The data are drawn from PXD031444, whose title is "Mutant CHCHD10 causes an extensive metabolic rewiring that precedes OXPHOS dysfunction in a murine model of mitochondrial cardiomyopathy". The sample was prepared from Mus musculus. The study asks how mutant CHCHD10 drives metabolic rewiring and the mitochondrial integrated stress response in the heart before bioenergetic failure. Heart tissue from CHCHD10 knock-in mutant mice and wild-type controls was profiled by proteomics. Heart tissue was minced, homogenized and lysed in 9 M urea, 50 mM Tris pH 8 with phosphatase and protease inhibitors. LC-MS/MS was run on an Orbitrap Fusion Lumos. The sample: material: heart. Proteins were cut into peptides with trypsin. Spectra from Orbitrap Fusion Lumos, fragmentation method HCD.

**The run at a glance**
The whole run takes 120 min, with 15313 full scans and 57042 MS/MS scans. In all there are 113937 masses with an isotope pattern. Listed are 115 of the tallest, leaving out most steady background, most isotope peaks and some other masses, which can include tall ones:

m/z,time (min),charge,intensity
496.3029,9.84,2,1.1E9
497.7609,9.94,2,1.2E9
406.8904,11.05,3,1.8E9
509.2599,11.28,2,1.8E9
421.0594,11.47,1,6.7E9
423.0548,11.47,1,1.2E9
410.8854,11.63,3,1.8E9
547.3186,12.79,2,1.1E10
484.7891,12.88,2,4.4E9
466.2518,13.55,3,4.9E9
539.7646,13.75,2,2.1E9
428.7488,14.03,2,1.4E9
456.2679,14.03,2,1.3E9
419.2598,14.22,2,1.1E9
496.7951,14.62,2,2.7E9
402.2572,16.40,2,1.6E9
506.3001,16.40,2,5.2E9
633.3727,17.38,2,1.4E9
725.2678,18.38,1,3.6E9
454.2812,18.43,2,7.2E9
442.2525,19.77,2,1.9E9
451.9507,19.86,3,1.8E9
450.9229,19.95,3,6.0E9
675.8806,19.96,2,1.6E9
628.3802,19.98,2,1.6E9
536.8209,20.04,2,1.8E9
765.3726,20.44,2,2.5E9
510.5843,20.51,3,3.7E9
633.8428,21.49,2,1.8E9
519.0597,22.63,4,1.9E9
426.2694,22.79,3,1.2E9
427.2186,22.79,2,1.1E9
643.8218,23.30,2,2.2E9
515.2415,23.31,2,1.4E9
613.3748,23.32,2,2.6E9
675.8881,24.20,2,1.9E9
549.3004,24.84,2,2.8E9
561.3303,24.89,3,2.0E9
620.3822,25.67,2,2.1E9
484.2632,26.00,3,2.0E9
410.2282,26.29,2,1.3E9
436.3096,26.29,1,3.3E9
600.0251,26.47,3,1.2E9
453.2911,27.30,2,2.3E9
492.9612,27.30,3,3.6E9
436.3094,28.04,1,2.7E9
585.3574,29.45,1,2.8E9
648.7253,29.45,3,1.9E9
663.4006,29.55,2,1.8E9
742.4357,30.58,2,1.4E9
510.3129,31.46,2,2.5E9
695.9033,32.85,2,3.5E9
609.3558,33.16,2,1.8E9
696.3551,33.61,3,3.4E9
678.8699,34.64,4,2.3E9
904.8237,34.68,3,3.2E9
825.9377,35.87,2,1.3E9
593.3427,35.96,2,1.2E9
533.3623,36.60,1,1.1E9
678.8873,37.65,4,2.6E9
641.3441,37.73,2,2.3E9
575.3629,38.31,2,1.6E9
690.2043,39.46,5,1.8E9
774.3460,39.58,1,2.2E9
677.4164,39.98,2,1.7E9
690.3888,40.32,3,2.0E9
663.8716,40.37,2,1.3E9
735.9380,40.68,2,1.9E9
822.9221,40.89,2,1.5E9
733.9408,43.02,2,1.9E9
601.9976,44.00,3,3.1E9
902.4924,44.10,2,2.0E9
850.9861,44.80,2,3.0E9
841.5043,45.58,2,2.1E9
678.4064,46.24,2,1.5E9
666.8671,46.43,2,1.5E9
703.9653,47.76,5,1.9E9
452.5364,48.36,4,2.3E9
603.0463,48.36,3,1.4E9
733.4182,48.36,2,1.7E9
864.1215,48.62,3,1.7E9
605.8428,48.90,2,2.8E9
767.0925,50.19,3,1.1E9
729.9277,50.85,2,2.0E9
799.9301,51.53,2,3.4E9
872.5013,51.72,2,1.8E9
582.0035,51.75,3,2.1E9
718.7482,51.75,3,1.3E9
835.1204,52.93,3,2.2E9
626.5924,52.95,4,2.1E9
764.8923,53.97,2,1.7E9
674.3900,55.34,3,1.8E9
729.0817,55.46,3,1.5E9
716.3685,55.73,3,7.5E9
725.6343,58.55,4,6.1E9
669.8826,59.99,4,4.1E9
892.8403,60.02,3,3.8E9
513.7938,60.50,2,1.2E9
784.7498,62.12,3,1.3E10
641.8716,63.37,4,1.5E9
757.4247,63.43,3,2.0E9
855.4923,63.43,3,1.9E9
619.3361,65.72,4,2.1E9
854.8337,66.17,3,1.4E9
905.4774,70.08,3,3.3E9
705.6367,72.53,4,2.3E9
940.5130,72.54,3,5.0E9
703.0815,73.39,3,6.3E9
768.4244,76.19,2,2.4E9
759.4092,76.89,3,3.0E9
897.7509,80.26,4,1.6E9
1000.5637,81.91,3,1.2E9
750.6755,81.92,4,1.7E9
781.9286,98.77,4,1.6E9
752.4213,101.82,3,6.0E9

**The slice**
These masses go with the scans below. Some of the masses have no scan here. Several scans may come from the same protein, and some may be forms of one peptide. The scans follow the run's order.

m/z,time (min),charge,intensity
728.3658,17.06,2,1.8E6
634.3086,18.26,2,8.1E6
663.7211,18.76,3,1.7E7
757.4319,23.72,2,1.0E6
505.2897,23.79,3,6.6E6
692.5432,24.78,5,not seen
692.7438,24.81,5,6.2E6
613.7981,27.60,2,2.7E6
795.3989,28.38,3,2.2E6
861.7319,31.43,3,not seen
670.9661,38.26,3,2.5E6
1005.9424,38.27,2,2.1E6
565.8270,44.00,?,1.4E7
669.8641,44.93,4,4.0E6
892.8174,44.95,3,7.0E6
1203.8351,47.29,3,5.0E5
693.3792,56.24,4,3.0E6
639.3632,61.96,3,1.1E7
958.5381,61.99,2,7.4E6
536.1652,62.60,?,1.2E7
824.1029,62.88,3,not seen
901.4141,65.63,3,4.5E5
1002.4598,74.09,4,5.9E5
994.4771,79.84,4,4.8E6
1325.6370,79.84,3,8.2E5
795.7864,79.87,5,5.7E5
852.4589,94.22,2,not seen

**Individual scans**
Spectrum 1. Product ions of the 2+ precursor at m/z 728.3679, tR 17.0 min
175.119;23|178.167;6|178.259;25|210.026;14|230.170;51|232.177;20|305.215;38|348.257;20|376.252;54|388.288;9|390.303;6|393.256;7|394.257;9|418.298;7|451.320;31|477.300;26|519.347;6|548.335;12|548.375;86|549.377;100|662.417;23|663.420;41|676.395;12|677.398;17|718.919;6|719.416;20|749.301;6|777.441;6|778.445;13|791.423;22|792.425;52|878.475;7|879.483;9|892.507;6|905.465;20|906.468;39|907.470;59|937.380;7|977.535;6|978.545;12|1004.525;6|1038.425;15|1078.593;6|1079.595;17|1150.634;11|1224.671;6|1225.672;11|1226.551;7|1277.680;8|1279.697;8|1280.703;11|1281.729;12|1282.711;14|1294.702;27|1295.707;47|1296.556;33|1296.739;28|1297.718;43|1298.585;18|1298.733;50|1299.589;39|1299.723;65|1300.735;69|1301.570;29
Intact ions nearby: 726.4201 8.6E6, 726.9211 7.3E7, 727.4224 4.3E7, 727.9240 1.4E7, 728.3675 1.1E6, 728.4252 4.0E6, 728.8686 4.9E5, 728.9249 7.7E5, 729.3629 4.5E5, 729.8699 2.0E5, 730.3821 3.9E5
What each peak is:
305.215 → intact tag
175.119 → y1
1038.425 → y9
937.380 → y8
418.298 → b1
519.347 → b2
749.301 → y6
892.507 → b6
390.303 → a1
Leading candidate: (+304.21)-LTSTGQC(+57.02)NDR
Certainty: 90%
Not ruled out: none
Source protein: Fibrillin-1 (Fbn1, Q61554)
Likely co-fragmented peptide: (+304.21)-ATAQDNPK(+304.21) [z=2] - y1 451.320, b2 477.300, b3 548.335, y2 548.375, y3 662.417, b4 676.395, y4 777.441, b5 791.423, b6 905.465

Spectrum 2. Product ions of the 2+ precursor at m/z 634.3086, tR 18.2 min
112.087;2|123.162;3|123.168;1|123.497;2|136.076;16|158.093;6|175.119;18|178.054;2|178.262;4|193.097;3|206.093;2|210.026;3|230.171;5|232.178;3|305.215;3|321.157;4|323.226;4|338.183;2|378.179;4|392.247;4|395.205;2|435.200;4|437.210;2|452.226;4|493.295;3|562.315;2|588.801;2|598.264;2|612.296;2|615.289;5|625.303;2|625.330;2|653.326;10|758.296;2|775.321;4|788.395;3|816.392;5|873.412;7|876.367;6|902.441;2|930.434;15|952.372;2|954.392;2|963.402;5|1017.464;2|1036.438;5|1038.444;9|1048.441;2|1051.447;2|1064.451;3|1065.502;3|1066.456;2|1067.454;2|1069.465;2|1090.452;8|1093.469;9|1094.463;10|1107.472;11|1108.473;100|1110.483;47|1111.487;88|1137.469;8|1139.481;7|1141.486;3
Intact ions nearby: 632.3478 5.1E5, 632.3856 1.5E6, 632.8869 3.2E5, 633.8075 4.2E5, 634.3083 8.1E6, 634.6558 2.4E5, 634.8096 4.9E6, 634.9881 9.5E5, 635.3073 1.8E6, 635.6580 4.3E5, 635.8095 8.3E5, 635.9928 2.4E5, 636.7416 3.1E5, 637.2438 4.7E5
What each peak is:
175.119 → y1
136.076 → immonium Y
930.434 → b6
653.326 → b3
873.412 → b5
876.367 → y7
158.093 → y1-NH3
816.392 → b4
615.289 → y5
452.226 → y4
435.200 → y4-NH3
392.247 → b1
321.157 → y2-NH3
378.179 → y3-NH3
775.321 → y6
788.395 → a4
305.215 → intact tag
493.295 → b2
598.264 → y5-NH3
758.296 → y6-NH3
625.303 → precursor-H2O^2+
112.087 → immonium R-NH3
902.441 → a6
625.330 → a3
338.183 → y2
395.205 → y3
Leading candidate: (+304.21)-STC(+57.02)YGGYR
Certainty: 99%
Not ruled out: none
Source protein: Fibrillin-1 (Fbn1, Q61554)

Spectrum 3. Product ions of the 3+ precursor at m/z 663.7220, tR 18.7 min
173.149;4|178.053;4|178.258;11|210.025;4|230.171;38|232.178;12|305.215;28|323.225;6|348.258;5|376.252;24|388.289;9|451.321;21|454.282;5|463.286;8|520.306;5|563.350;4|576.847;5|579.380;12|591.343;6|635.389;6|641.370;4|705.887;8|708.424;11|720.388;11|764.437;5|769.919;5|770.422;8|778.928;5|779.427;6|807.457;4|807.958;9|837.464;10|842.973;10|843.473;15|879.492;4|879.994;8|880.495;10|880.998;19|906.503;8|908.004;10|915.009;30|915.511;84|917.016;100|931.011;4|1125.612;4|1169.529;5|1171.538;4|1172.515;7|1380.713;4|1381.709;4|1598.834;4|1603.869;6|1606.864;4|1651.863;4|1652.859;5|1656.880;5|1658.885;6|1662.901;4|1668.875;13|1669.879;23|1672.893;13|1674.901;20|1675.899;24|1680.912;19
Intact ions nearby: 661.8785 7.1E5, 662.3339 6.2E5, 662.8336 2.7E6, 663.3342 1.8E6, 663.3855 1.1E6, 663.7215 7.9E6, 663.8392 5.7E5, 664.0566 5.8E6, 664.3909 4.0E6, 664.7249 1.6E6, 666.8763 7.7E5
What each peak is:
305.215 → intact tag
376.252 → b1
451.321 → y1
579.380 → y2
708.424 → y3
720.388 → b5
837.464 → y4
770.422 → b9^2+ 13C
705.887 → b8^2+
463.286 → b2
591.343 → b4
635.389 → y5^2+
576.847 → b6^2+
520.306 → b3
348.258 → a1
769.919 → b9^2+
807.457 → y9^2+
641.370 → b7^2+
563.350 → a4
Leading candidate: (+304.21)-ASGAEK(+304.21)EEQK(+304.21)
Certainty: 99%
Not ruled out: none
Source protein: GTPase IMAP family member 4 (Gimap4, Q99JY3)

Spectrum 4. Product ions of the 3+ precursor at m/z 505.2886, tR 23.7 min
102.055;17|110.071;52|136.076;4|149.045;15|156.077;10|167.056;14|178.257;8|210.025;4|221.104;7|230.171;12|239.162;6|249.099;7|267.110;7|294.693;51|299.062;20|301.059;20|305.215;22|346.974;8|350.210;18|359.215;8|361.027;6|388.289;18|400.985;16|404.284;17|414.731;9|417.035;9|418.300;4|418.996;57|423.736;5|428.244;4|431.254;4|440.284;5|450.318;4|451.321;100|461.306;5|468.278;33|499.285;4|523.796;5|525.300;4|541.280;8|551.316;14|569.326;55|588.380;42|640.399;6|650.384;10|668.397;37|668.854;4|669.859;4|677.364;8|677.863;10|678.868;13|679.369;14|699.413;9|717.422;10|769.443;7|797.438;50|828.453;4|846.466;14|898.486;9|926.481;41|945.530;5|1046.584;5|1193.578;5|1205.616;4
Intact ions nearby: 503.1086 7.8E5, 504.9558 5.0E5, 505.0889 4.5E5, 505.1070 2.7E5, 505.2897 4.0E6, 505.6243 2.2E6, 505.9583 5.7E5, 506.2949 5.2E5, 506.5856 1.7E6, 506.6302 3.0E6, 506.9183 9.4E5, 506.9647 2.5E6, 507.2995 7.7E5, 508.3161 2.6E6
What each peak is:
451.321 → y1
569.326 → b2
110.071 → immonium H
294.693 → y2^2+
797.438 → b4
588.380 → y2
926.481 → b5
668.397 → b3
468.278 → b1
305.215 → intact tag
350.210 → y3-H2O^2+
102.055 → immonium E
551.316 → b2-H2O
846.466 → y4
717.422 → y3
650.384 → b3-H2O
898.486 → a5
699.413 → y3-H2O
414.731 → y4-H2O^2+
359.215 → y3^2+
267.110 → internal-EH
769.443 → a4
249.099 → internal-EH-H2O
640.399 → a3
423.736 → y4^2+
523.796 → y6^2+
945.530 → y5
1046.584 → y6
440.284 → a1
828.453 → y4-H2O
136.076 → immonium Y
499.285 → precursor-H2O^3+
Leading candidate: (+304.21)-YTVEEHK(+304.21)
Certainty: 99%
Not ruled out: none
Source protein: GTPase IMAP family member 4 (Gimap4, Q99JY3)

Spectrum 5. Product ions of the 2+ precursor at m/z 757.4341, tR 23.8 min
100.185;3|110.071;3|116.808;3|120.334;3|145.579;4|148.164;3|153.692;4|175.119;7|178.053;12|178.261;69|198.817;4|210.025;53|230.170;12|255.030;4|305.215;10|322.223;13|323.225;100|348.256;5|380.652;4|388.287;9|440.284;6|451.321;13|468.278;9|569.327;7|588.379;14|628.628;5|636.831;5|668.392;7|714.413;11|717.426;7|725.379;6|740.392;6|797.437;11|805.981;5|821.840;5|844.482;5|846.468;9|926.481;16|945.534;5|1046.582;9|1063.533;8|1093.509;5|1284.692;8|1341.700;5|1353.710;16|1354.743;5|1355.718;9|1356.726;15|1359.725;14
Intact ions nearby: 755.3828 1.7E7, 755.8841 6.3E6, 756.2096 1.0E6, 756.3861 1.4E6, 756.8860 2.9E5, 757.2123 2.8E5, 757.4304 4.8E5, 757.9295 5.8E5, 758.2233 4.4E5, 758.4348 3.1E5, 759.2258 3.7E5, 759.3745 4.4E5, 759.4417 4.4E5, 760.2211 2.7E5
Same neutral mass as scan 4, at another charge and at about the same time. The peaks in common include that scan's b4, b5, y1, y2, y3, y4, y5 and y6.
What each peak is:
926.481 → b5
588.379 → y2
451.321 → y1
797.437 → b4
305.215 → intact tag
468.278 → b1
846.468 → y4
1046.582 → y6
1063.533 → b6
569.327 → b2
668.392 → b3
717.426 → y3
440.284 → a1
945.534 → y5
110.071 → immonium H
Leading candidate: (+304.21)-YTVEEHK(+304.21)
Certainty: 99%
Not ruled out: none
Source protein: GTPase IMAP family member 4 (Gimap4, Q99JY3)

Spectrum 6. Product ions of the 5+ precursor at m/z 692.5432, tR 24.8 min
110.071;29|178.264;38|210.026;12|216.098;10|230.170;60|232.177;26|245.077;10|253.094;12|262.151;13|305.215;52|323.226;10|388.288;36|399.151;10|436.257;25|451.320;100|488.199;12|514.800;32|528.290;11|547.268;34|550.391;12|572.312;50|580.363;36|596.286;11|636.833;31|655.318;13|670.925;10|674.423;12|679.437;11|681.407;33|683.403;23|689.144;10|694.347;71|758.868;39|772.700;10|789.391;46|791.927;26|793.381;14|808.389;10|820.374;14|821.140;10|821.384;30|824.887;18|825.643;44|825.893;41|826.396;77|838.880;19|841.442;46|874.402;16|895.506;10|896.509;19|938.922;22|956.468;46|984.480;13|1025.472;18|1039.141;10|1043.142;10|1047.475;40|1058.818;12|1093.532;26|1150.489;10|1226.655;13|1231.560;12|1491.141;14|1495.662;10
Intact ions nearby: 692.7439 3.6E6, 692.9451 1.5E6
What each peak is:
451.320 → y1
694.347 → b6^2+
305.215 → intact tag
572.312 → b4^2+
789.391 → b12^3+
841.442 → y4
956.468 → y5
758.868 → b7^2+
580.363 → y2
547.268 → y6^2+
681.407 → y3
514.800 → b3^2+
636.833 → b5^2+
110.071 → immonium H
791.927 → y8^2+
1093.532 → y6
436.257 → b1
938.922 → b10^2+
838.880 → b8^2+
874.402 → b9^2+
253.094 → internal-HD
528.290 → y8^3+
596.286 → b2
245.077 → internal-DE
689.144 → precursor-NH3^5+
772.700 → y14^3+
Leading candidate: (+304.21)-MC(+57.02)K(+304.21)DEDEC(+57.02)AEGK(+304.21)HDC(+57.02)TEK(+304.21)
Certainty: 99%
Not ruled out: none
Source protein: Fibrillin-1 (Fbn1, Q61554)

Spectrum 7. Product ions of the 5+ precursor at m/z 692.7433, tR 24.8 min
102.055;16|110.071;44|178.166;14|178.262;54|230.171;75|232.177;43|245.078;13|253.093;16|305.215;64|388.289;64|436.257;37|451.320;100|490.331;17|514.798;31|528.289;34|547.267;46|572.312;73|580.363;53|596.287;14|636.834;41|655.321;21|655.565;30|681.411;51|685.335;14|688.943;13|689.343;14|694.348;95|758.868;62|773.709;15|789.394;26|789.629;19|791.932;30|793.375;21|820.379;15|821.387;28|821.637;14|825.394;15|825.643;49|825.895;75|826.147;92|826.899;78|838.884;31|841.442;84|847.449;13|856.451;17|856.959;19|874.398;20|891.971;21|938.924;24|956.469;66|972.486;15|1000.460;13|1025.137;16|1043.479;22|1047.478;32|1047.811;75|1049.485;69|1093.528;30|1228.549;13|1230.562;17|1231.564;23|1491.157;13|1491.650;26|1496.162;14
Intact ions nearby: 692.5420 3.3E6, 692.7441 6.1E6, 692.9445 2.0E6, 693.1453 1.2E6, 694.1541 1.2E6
What each peak is:
451.320 → y1
694.348 → b6^2+
841.442 → y4
572.312 → b4^2+
956.469 → y5
305.215 → intact tag
758.868 → b7^2+
580.363 → y2
681.411 → y3
547.267 → y6^2+
110.071 → immonium H
636.834 → b5^2+
436.257 → b1
528.289 → y8^3+
514.798 → b3^2+
838.884 → b8^2+
791.932 → y8^2+
1093.528 → y6
789.394 → b12^3+
938.924 → b10^2+
891.971 → y10^2+
874.398 → b9^2+
856.959 → y9^2+ 13C
490.331 → internal-GK(+304.21)
856.451 → y9^2+
102.055 → immonium E
253.093 → internal-HD
596.287 → b2
685.335 → b6-H2O^2+
688.943 → precursor-H2O^5+
245.078 → internal-DE
847.449 → y9-H2O^2+
Leading candidate: (+304.21)-MC(+57.02)K(+304.21)DEDEC(+57.02)AEGK(+304.21)HDC(+57.02)TEK(+304.21) with an M+1 precursor
Certainty: 99%
Not ruled out: none
Source protein: Fibrillin-1 (Fbn1, Q61554)

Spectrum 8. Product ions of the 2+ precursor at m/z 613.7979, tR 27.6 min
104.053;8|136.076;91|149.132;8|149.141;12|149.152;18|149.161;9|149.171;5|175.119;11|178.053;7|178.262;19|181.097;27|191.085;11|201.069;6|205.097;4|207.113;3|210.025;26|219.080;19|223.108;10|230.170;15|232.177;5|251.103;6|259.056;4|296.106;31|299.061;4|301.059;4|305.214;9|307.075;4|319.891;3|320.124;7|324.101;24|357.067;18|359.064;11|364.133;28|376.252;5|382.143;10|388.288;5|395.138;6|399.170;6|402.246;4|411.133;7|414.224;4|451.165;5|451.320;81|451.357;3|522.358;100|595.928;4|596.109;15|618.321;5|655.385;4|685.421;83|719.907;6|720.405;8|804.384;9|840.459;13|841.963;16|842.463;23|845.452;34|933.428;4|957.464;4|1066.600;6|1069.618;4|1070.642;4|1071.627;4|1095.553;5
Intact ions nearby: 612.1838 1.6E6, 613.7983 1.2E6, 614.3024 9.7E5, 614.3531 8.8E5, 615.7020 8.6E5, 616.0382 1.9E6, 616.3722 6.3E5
What each peak is:
522.358 → y2
136.076 → immonium Y
685.421 → y3
451.320 → y1
845.452 → y4
296.106 → internal-YC(+57.02)-CO
364.133 → b3-H2O
324.101 → internal-YC(+57.02)
219.080 → b2
191.085 → a2
223.108 → internal-SY-CO
382.143 → b3
305.214 → intact tag
104.053 → immonium M
411.133 → internal-SYC(+57.02)
251.103 → internal-SY
201.069 → b2-H2O
395.138 → internal-C(+57.02)YA
1095.553 → y6
Leading candidate: MSYC(+57.02)YAK(+304.21)
Certainty: 99%
Not ruled out: none
Source protein: Fibrillin-1 (Fbn1, Q61554)

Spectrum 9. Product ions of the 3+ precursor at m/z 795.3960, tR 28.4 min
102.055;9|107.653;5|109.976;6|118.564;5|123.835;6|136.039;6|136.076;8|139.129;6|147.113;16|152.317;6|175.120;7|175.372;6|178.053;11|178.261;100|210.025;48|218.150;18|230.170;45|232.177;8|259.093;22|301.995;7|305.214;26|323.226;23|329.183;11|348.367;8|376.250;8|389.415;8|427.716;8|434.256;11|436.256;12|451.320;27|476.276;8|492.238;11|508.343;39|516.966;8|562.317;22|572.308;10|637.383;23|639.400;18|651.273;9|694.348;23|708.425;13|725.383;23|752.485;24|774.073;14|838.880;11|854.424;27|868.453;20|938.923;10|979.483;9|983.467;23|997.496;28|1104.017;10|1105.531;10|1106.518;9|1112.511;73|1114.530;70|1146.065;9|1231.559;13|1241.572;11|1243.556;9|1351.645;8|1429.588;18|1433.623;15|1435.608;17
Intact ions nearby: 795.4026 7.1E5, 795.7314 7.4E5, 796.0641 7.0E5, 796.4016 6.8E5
Relative to scan 6, the neutral mass is about 1074.51 Da lighter. Shared peaks include that scan's b1, b4^2+, b6^2+, b8^2+, b10^2+ and y1.
What each peak is:
1112.511 → y7
508.343 → y2
997.496 → y6
451.320 → y1
305.214 → intact tag
637.383 → y3
694.348 → b6^2+
868.453 → y5
708.425 → y4
436.256 → b1
838.880 → b8^2+
1241.572 → y8
938.923 → b10^2+
572.308 → b4^2+
979.483 → y6-H2O
102.055 → immonium E
Leading candidate: (+304.21)-MC(+57.02)K(+304.21)DEDEC(+57.02)AEGK(+304.21)
Certainty: 99%
Not ruled out: none
Source protein: Fibrillin-1 (Fbn1, Q61554)

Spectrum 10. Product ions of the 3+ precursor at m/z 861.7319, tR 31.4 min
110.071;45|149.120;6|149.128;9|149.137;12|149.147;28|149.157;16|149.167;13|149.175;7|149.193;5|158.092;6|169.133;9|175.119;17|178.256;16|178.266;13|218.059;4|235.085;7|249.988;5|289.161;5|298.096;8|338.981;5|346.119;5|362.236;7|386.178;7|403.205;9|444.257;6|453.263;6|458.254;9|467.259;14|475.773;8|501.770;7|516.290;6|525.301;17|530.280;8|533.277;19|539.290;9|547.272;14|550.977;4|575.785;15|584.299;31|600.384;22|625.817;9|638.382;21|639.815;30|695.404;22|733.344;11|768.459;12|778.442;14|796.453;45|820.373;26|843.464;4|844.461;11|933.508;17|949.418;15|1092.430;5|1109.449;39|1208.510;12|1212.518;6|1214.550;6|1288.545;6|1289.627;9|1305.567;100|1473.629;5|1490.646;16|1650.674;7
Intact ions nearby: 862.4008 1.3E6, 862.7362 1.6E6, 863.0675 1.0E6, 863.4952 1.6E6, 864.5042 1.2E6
What each peak is:
1305.567 → y12
110.071 → immonium H
796.453 → b5
1109.449 → y10
639.815 → b9^2+
820.373 → y8
695.404 → b4
638.382 → b3
525.301 → b2
175.119 → y1
933.508 → b6
1490.646 → y14
949.418 → y9
575.785 → b8^2+
547.272 → b7^2+
467.259 → b6^2+
778.442 → b5-H2O
1208.510 → y11
768.459 → a5
733.344 → y7
458.254 → b6-H2O^2+
403.205 → y4
298.096 → internal-HC(+57.02)
1650.674 → y15
386.178 → y4-NH3
362.236 → b1
1288.545 → y12-NH3
516.290 → y5
158.092 → y1-NH3
346.119 → internal-C(+57.02)GQ
289.161 → y3
1092.430 → y10-NH3
1473.629 → y14-NH3
218.059 → internal-C(+57.02)G
Leading candidate: (+304.21)-GYIGTHC(+57.02)GQPVC(+57.02)ESGC(+57.02)LNGGR
Certainty: 99%
Not ruled out: none
Source protein: Fibrillin-1 (Fbn1, Q61554)

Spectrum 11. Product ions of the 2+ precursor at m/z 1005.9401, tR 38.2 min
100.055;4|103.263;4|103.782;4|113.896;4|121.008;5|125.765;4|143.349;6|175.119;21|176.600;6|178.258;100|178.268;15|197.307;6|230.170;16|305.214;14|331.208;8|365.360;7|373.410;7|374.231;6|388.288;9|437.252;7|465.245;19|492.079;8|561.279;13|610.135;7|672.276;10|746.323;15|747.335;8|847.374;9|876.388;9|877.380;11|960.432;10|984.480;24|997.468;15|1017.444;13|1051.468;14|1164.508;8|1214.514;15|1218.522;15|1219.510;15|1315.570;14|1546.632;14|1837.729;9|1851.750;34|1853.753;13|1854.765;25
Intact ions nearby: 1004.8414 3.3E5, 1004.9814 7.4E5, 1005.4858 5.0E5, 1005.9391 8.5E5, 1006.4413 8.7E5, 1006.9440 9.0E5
What each peak is:
175.119 → y1
465.245 → b1
1214.514 → y10
746.323 → y6
1546.632 → y13
1051.468 → y9
1315.570 → y11
305.214 → intact tag
1017.444 → b6
672.276 → y5-NH3
960.432 → b5
847.374 → y7
1164.508 → b7
437.252 → a1
Leading candidate: (+304.21)-C(+57.02)AC(+57.02)TYGFTGPQC(+57.02)ER
Certainty: 90%
Not ruled out: none
Source protein: Fibrillin-1 (Fbn1, Q61554)

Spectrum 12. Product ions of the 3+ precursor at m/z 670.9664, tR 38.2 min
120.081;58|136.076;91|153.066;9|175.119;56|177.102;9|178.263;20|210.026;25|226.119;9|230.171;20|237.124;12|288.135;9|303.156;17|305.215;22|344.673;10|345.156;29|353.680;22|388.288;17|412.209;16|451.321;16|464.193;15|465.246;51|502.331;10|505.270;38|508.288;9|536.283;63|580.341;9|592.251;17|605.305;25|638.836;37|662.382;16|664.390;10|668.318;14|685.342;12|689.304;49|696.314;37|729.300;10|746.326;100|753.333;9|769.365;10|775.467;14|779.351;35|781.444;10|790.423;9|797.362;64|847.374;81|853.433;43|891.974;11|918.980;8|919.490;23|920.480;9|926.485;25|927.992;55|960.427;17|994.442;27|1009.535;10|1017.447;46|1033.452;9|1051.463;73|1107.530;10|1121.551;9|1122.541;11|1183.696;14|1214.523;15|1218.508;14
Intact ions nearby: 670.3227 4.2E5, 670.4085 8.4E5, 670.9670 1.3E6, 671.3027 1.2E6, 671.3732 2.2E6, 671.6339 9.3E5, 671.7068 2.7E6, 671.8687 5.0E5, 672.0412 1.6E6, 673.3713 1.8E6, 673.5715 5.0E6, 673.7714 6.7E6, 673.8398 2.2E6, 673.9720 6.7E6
The same neutral mass as scan 11, at another charge and at about the same time. Recurring here: scan 11's b1, b5, b6, y1, y6, y7, y9 and y10.
What each peak is:
746.326 → y6
136.076 → immonium Y
847.374 → y7
1051.463 → y9
797.362 → b4
536.283 → b2
120.081 → immonium F
175.119 → y1
465.246 → b1
689.304 → y5
1017.447 → b6
696.314 → b3
779.351 → b4-H2O
345.156 → y5^2+
994.442 → y8
305.215 → intact tag
960.427 → b5
592.251 → y4
464.193 → y3
1214.523 → y10
668.318 → a3
769.365 → a4
729.300 → y6-NH3
1033.452 → y9-H2O
226.119 → internal-PQ
508.288 → a2
Leading candidate: (+304.21)-C(+57.02)AC(+57.02)TYGFTGPQC(+57.02)ER
Certainty: 99%
Not ruled out: none
Source protein: Fibrillin-1 (Fbn1, Q61554)
Likely co-fragmented peptide: (+304.21)-QASALIDRPAPHFER [z=3] - b4 662.382, y5 685.342, b5 775.467, y7 853.433, y8 1009.535

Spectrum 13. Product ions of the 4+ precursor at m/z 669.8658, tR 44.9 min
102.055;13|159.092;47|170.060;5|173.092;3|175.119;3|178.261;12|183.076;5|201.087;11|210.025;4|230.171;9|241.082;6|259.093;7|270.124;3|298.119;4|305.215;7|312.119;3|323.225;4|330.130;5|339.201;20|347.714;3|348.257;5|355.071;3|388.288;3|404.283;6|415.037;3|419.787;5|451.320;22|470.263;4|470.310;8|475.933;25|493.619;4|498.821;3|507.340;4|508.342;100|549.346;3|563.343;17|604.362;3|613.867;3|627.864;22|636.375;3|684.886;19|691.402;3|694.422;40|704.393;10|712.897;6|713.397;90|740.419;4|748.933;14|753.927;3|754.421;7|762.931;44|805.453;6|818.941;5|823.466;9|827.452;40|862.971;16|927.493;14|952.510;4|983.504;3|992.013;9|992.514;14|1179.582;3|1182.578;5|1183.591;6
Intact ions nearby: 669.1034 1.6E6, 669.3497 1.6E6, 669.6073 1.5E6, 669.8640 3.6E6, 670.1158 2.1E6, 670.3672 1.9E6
What each peak is:
508.342 → y2
713.397 → b8^2+
159.092 → immonium W
762.931 → b9^2+
827.452 → b10^2+
694.422 → y3
451.320 → y1
627.864 → b6^2+
339.201 → y3-NH3^2+
684.886 → b7^2+
563.343 → b5^2+
862.971 → b11^2+
927.493 → b12^2+
992.514 → b13^2+ 13C
102.055 → immonium E
201.087 → internal-EA
704.393 → b8-H2O^2+
823.466 → y4
992.013 → b13^2+
470.310 → b3^2+
754.421 → b9-NH3^2+
259.093 → internal-EE
305.215 → intact tag
805.453 → y4-H2O
241.082 → internal-EE-H2O
330.130 → internal-EAE
818.941 → b10-NH3^2+
183.076 → internal-EA-H2O
419.787 → b2^2+
952.510 → y5
312.119 → internal-EAE-H2O
347.714 → y3^2+
173.092 → internal-EA-CO
498.821 → b4^2+
983.504 → b13-NH3^2+
753.927 → b9-H2O^2+
Leading candidate: (+304.21)-K(+304.21)TTGEENGVEAEEWGK(+304.21)
Certainty: 99%
Not ruled out: none
Source protein: Dynamin-1-like protein (Dnm1l, Q8K1M6)

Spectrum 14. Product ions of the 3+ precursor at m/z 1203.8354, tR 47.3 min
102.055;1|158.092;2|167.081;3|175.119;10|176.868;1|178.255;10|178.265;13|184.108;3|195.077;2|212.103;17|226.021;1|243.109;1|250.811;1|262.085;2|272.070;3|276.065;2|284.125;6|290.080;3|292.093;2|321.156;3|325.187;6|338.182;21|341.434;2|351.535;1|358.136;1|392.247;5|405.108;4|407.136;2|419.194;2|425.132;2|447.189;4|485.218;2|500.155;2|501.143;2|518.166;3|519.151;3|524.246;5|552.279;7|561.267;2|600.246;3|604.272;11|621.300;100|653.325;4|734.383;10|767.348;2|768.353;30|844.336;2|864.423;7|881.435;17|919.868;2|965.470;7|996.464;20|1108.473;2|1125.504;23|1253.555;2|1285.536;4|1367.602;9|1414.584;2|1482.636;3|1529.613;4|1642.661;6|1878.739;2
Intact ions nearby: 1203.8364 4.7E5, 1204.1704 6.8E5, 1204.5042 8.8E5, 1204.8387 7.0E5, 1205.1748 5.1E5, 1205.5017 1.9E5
What each peak is: no assignments
Leading candidate: no reliable match

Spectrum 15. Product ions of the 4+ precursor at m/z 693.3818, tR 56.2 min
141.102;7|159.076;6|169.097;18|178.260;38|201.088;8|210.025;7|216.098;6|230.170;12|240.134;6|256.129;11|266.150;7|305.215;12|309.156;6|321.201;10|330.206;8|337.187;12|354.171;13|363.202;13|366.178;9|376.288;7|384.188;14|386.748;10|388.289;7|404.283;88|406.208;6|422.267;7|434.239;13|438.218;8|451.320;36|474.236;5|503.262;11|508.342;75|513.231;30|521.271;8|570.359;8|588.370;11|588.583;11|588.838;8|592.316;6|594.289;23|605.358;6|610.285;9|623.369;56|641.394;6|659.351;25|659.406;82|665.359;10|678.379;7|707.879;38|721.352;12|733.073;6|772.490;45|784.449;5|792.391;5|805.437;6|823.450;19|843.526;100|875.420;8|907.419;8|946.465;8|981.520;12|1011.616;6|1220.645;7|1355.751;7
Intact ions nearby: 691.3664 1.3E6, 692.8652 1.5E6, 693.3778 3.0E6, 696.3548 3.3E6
What each peak is:
843.526 → b6
404.283 → b1
659.406 → b4
508.342 → y2
623.369 → y3
772.490 → b5
707.879 → y12^2+
451.320 → y1
513.231 → internal-PASQE
659.351 → y11^2+
823.450 → y5
169.097 → internal-AP
384.188 → internal-PASQ
363.202 → internal-PPPA
434.239 → internal-PPPAA
337.187 → internal-PPAA
305.215 → intact tag
981.520 → y7
256.129 → internal-PSA
588.370 → b3
610.285 → internal-PASQEP
201.088 → internal-AE
570.359 → b3-H2O
521.271 → internal-PPPAAS
376.288 → a1
1355.751 → b11
1220.645 → y10
141.102 → internal-AP-CO
266.150 → internal-PPA
216.098 → internal-SQ
240.134 → internal-APA
1011.616 → b8
605.358 → y3-H2O
159.076 → internal-SA
805.437 → y5-H2O
641.394 → b4-H2O
Leading candidate: (+304.21)-VPSALAPASQEPPPAASAEADGK(+304.21) with an M+1 precursor
Certainty: 99%
Not ruled out: none
Source protein: Dynamin-1-like protein (Dnm1l, Q8K1M6)

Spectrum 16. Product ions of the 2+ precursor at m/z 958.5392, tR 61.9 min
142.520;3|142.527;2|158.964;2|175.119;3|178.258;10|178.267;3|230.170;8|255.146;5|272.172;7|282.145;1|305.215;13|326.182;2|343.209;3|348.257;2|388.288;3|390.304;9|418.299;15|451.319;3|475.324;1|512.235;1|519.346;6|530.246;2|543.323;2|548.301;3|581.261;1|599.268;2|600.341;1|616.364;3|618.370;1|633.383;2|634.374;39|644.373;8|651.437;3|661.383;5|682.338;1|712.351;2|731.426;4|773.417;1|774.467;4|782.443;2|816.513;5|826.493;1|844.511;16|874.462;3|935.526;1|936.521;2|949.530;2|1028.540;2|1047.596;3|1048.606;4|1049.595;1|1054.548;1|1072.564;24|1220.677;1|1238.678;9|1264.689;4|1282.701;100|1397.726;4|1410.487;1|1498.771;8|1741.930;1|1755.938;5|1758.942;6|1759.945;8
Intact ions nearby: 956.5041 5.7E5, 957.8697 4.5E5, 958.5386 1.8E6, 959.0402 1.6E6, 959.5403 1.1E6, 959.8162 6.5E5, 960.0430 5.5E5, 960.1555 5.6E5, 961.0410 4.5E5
What each peak is:
1282.701 → y12
634.374 → b3
1072.564 → y10
844.511 → b5
418.299 → b1
305.215 → intact tag
390.304 → a1
644.373 → y6
1498.771 → y14
272.172 → y2
519.346 → b2
816.513 → a5
255.146 → y2-NH3
731.426 → b4
1264.689 → y12-H2O
1397.726 → y13
343.209 → y3
175.119 → y1
874.462 → y8
616.364 → b3-H2O
543.323 → y5
949.530 → precursor-H2O^2+
530.246 → internal-PTTET
326.182 → y3-NH3
773.417 → y7
1054.548 → y10-H2O
826.493 → b5-H2O
Leading candidate: (+304.21)-LTDPIPTTETSIAPR
Certainty: 99%
Not ruled out: none
Source protein: AP2-associated protein kinase 1 (Aak1, Q3UHJ0)

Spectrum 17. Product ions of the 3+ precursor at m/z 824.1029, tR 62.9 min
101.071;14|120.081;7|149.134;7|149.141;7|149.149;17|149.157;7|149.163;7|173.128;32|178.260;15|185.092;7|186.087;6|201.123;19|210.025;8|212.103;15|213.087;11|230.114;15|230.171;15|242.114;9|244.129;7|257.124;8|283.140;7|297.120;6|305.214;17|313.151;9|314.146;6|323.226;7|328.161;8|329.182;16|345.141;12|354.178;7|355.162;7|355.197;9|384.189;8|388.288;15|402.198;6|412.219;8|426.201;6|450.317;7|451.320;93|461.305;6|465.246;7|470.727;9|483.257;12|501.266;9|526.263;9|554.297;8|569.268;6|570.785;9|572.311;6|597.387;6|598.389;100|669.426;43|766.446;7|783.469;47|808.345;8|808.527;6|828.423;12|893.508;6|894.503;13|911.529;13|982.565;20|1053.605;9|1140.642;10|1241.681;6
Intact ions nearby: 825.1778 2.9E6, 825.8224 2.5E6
What each peak is:
598.389 → y2
451.320 → y1
783.469 → y4
669.426 → y3
173.128 → a2
982.565 → y6
201.123 → b2
305.214 → intact tag
329.182 → b3
230.114 → internal-QT
212.103 → internal-QT-H2O
101.071 → immonium Q
911.529 → y5
894.503 → y5-NH3
483.257 → b5-H2O
828.423 → b9
1140.642 → y8
501.266 → b5
1053.605 → y7
412.219 → b4-H2O
328.161 → internal-AAAN
257.124 → internal-AAN
554.297 → b6-H2O
766.446 → y4-NH3
120.081 → immonium F
244.129 → internal-TAA
314.146 → internal-AQN
1241.681 → y9
186.087 → internal-AN
Leading candidate: TVQTAAANAASTAATSAAQNAFK(+304.21)
Certainty: 99%
Not ruled out: none
Source protein: Secretory carrier-associated membrane protein 1 (Scamp1, Q8K021)

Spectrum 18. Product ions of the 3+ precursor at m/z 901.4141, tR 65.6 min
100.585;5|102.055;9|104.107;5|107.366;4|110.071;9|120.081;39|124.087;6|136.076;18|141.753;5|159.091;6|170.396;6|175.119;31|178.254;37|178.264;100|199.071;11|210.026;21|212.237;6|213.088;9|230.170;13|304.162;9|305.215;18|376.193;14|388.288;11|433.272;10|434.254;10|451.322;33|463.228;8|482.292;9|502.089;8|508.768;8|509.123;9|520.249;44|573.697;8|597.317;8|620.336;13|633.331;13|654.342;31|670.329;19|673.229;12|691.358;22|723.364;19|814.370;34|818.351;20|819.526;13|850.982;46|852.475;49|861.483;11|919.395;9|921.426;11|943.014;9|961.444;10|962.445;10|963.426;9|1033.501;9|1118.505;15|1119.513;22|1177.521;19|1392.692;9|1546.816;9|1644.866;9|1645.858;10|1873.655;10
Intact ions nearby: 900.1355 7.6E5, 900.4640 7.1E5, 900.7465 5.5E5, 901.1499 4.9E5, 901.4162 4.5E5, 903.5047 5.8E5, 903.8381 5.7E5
What each peak is:
520.249 → y5
120.081 → immonium F
814.370 → b4
175.119 → y1
654.342 → b3
1119.513 → y10-CH4SO 13C
1177.521 → b7
136.076 → immonium Y
305.215 → intact tag
1118.505 → y10-CH4SO
376.193 → y3
633.331 → y6
921.426 → y8
962.445 → b5 13C
961.444 → b5
434.254 → b1
102.055 → immonium E
463.228 → y4
Leading candidate: (+304.21)-EGYC(+57.02)FSEVLQNM(+15.99)C(+57.02)QIGSSNR with an M+3 precursor
Certainty: 90%
Not ruled out: none
Source protein: Fibrillin-1 (Fbn1, Q61554)

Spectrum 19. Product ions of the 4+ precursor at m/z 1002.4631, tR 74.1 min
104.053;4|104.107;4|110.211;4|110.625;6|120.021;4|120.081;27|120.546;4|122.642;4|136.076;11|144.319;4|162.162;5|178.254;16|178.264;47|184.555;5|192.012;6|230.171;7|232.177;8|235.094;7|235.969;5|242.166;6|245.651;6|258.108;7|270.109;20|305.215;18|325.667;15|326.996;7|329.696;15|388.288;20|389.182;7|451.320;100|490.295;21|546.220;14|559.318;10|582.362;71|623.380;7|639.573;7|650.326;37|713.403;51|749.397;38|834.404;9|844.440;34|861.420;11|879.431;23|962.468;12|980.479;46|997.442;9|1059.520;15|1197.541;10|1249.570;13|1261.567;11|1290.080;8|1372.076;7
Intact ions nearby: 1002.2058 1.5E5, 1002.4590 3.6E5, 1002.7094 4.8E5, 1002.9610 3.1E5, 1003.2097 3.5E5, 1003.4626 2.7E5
What each peak is:
451.320 → y1
582.362 → y2
713.403 → y3
749.397 → b4
650.326 → b3
844.440 → y4
120.081 → immonium F
490.295 → b2
305.215 → intact tag
1059.520 → b13^2+
136.076 → immonium Y
1261.567 → b16^2+
1290.080 → b17^2+
104.053 → immonium M
Leading candidate: (+304.21)-GQC(+57.02)VNTP(+15.99)GDFEC(+57.02)K(+304.21)C(+57.02)DEGYESGFMMMK(+304.21) with an M+1 precursor
Certainty: 90%
Not ruled out: none
Source protein: Fibrillin-1 (Fbn1, Q61554)

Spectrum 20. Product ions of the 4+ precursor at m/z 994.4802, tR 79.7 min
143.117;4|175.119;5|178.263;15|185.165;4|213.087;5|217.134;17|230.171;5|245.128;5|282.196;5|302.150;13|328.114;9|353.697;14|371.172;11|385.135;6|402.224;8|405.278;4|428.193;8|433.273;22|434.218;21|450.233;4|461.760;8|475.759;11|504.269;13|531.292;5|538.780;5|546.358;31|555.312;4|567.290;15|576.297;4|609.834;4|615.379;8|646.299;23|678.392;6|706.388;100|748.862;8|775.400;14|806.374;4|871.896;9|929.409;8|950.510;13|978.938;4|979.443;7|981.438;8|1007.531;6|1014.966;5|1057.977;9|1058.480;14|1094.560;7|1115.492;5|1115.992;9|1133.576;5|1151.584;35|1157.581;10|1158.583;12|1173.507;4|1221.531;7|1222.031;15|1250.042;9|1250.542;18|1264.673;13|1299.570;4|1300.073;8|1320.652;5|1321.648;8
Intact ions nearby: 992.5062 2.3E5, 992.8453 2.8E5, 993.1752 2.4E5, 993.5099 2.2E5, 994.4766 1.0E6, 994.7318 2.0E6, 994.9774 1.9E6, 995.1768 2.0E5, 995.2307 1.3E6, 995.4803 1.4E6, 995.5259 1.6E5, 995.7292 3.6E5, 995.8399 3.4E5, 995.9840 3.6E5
What each peak is:
706.388 → b3
1151.584 → b8
546.358 → b2
646.299 → y5
433.273 → b1
434.218 → y3
1250.542 → y19^2+ 13C
217.134 → internal-PF-CO
1222.031 → y18^2+ 13C
1058.480 → y15^2+ 13C
950.510 → b5
1264.673 → b9
302.150 → internal-PFG
871.896 → y11^2+
1115.992 → y16^2+ 13C
1057.977 → y15^2+
1250.042 → y19^2+
328.114 → internal-PDD
1300.073 → y20^2+ 13C
929.409 → y12^2+
748.862 → y9^2+
1094.560 → b7
1221.531 → y18^2+
979.443 → y13^2+ 13C
1007.531 → b6
385.135 → internal-GPDD
678.392 → a3
175.119 → y1
213.087 → internal-PD
1133.576 → b8-H2O
1115.492 → y16^2+
245.128 → internal-PF
1299.570 → y20^2+
405.278 → a1
978.938 → y13^2+
806.374 → y10^2+
Leading candidate: (+304.21)-QIC(+57.02)PFGSGIIVGPDDSAVDMDEC(+57.02)K(+304.21)EPDVC(+57.02)R
Certainty: 99%
Not ruled out: none
Source protein: Fibrillin-1 (Fbn1, Q61554)

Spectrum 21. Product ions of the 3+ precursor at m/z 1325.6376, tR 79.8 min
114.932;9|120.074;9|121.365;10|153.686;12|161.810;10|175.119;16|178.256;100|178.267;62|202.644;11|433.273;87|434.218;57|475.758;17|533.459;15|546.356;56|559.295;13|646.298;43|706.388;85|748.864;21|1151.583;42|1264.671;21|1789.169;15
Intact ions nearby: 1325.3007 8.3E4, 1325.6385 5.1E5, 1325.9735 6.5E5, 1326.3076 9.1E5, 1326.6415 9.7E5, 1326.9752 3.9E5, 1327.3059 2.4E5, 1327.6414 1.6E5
Same neutral mass as scan 20, in a different charge state and at about the same time. The peaks in common include that scan's b2, b3, b8, b9, y1, y3, y5 and y9^2+.
What each peak is:
433.273 → b1
706.388 → b3
434.218 → y3
546.356 → b2
646.298 → y5
1151.583 → b8
748.864 → y9^2+
1264.671 → b9
175.119 → y1
Leading candidate: (+304.21)-QIC(+57.02)PFGSGIIVGPDDSAVDMDEC(+57.02)K(+304.21)EPDVC(+57.02)R
Certainty: 90%
Not ruled out: none
Source protein: Fibrillin-1 (Fbn1, Q61554)

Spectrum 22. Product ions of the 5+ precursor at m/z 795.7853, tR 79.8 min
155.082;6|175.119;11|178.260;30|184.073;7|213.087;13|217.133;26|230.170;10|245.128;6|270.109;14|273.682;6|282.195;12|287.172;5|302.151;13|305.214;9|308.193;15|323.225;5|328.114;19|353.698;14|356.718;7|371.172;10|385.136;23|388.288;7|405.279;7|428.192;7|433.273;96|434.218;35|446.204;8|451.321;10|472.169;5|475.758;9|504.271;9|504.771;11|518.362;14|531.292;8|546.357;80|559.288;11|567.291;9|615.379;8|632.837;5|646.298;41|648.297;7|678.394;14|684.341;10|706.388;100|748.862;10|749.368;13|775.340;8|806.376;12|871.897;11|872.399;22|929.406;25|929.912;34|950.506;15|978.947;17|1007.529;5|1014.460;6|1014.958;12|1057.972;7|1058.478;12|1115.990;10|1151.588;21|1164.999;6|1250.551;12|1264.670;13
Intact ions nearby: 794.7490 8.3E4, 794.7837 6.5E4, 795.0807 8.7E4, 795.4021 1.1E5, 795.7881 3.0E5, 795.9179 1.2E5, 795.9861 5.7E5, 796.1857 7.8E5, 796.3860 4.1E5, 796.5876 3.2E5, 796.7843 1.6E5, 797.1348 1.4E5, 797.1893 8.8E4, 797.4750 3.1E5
Same neutral mass as scan 21, in a different charge state and at about the same time. The peaks in common include scan 21's b2, b3, b8, b9, y1, y3, y5 and y9^2+.
What each peak is:
706.388 → b3
433.273 → b1
546.357 → b2
646.298 → y5
434.218 → y3
929.912 → y12^2+ 13C
217.133 → internal-PF-CO
929.406 → y12^2+
385.136 → internal-GPDD
872.399 → y11^2+ 13C
1151.588 → b8
328.114 → internal-PDD
978.947 → y13^2+
950.506 → b5
518.362 → a2
270.109 → internal-GPD
678.394 → a3
213.087 → internal-PD
749.368 → y9^2+ 13C
302.151 → internal-PFG
1264.670 → b9
1058.478 → y15^2+ 13C
1014.958 → y14^2+ 13C
806.376 → y10^2+
871.897 → y11^2+
559.288 → internal-PFGSGI
175.119 → y1
748.862 → y9^2+
684.341 → y8^2+
305.214 → intact tag
775.340 → y6
446.204 → internal-PFGSG
405.279 → a1
1057.972 → y15^2+
1014.460 → y14^2+
245.128 → internal-PF
155.082 → internal-GP
1007.529 → b6
Leading candidate: (+304.21)-QIC(+57.02)PFGSGIIVGPDDSAVDMDEC(+57.02)K(+304.21)EPDVC(+57.02)R
Certainty: 99%
Not ruled out: none
Source protein: Fibrillin-1 (Fbn1, Q61554)

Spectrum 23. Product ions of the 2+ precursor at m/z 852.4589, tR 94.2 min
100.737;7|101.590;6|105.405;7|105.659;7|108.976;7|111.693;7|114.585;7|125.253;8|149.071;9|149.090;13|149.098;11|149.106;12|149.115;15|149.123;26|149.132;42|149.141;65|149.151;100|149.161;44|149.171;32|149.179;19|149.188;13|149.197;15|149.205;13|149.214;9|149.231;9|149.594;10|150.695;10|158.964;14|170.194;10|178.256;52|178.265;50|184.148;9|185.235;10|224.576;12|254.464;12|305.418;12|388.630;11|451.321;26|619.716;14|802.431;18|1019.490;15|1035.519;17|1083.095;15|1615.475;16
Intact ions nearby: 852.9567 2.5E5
What each peak is: no assignments
Leading candidate: unidentified

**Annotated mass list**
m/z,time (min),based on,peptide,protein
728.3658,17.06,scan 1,(+304.21)-LTSTGQC(+57.02)NDR,Fbn1
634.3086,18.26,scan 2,(+304.21)-STC(+57.02)YGGYR,Fbn1
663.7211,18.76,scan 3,(+304.21)-ASGAEK(+304.21)EEQK(+304.21),Gimap4
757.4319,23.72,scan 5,(+304.21)-YTVEEHK(+304.21),Gimap4
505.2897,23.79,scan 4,(+304.21)-YTVEEHK(+304.21),Gimap4
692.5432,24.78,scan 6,(+304.21)-MC(+57.02)K(+304.21)DEDEC(+57.02)AEGK(+304.21)HDC(+57.02)TEK(+304.21),Fbn1
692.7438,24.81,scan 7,(+304.21)-MC(+57.02)K(+304.21)DEDEC(+57.02)AEGK(+304.21)HDC(+57.02)TEK(+304.21) with an M+1 precursor,Fbn1
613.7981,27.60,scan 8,MSYC(+57.02)YAK(+304.21),Fbn1
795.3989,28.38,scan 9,(+304.21)-MC(+57.02)K(+304.21)DEDEC(+57.02)AEGK(+304.21),Fbn1
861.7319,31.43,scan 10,(+304.21)-GYIGTHC(+57.02)GQPVC(+57.02)ESGC(+57.02)LNGGR,Fbn1
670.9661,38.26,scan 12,(+304.21)-C(+57.02)AC(+57.02)TYGFTGPQC(+57.02)ER,Fbn1
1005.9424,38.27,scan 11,(+304.21)-C(+57.02)AC(+57.02)TYGFTGPQC(+57.02)ER,Fbn1
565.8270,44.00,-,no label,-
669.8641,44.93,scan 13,(+304.21)-K(+304.21)TTGEENGVEAEEWGK(+304.21),Dnm1l
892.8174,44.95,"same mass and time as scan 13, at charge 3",(+304.21)-K(+304.21)TTGEENGVEAEEWGK(+304.21),Dnm1l
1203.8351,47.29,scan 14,no label,-
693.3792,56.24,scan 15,(+304.21)-VPSALAPASQEPPPAASAEADGK(+304.21) with an M+1 precursor,Dnm1l
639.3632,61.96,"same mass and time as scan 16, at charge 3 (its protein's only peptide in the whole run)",(+304.21)-LTDPIPTTETSIAPR,Aak1 (rests on one peptide)
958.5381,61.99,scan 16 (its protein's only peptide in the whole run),(+304.21)-LTDPIPTTETSIAPR,Aak1 (rests on one peptide)
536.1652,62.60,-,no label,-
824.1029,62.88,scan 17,TVQTAAANAASTAATSAAQNAFK(+304.21),Scamp1
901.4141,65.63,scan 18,(+304.21)-EGYC(+57.02)FSEVLQNM(+15.99)C(+57.02)QIGSSNR with an M+3 precursor,Fbn1
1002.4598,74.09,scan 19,(+304.21)-GQC(+57.02)VNTP(+15.99)GDFEC(+57.02)K(+304.21)C(+57.02)DEGYESGFMMMK(+304.21) with an M+1 precursor,Fbn1
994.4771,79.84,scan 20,(+304.21)-QIC(+57.02)PFGSGIIVGPDDSAVDMDEC(+57.02)K(+304.21)EPDVC(+57.02)R,Fbn1
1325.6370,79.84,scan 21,(+304.21)-QIC(+57.02)PFGSGIIVGPDDSAVDMDEC(+57.02)K(+304.21)EPDVC(+57.02)R,Fbn1
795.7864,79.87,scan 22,(+304.21)-QIC(+57.02)PFGSGIIVGPDDSAVDMDEC(+57.02)K(+304.21)EPDVC(+57.02)R,Fbn1
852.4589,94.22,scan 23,no label,-

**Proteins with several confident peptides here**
- Scans 1, 2, 6, 7, 8, 9, 10, 11, 12, 18, 19, 20, 21 and 22: 10 peptides of Fibrillin-1 (Fbn1, Q61554). These scans cover residues 139-159, 166-179, 661-668, 1086-1111, 1843-1852, 2060-2066, 2111-2140, 2246-2263 and 2338-2357 of its 2873 residues.
- Scans 3, 4 and 5: 2 peptides of GTPase IMAP family member 4 (Gimap4, Q99JY3). These scans cover residues 126-132 and 193-202 of its 328 residues.
- Scans 13 and 15: 2 peptides of Dynamin-1-like protein (Dnm1l, Q8K1M6). These scans cover residues 77-92 and 536-558 of its 736 residues.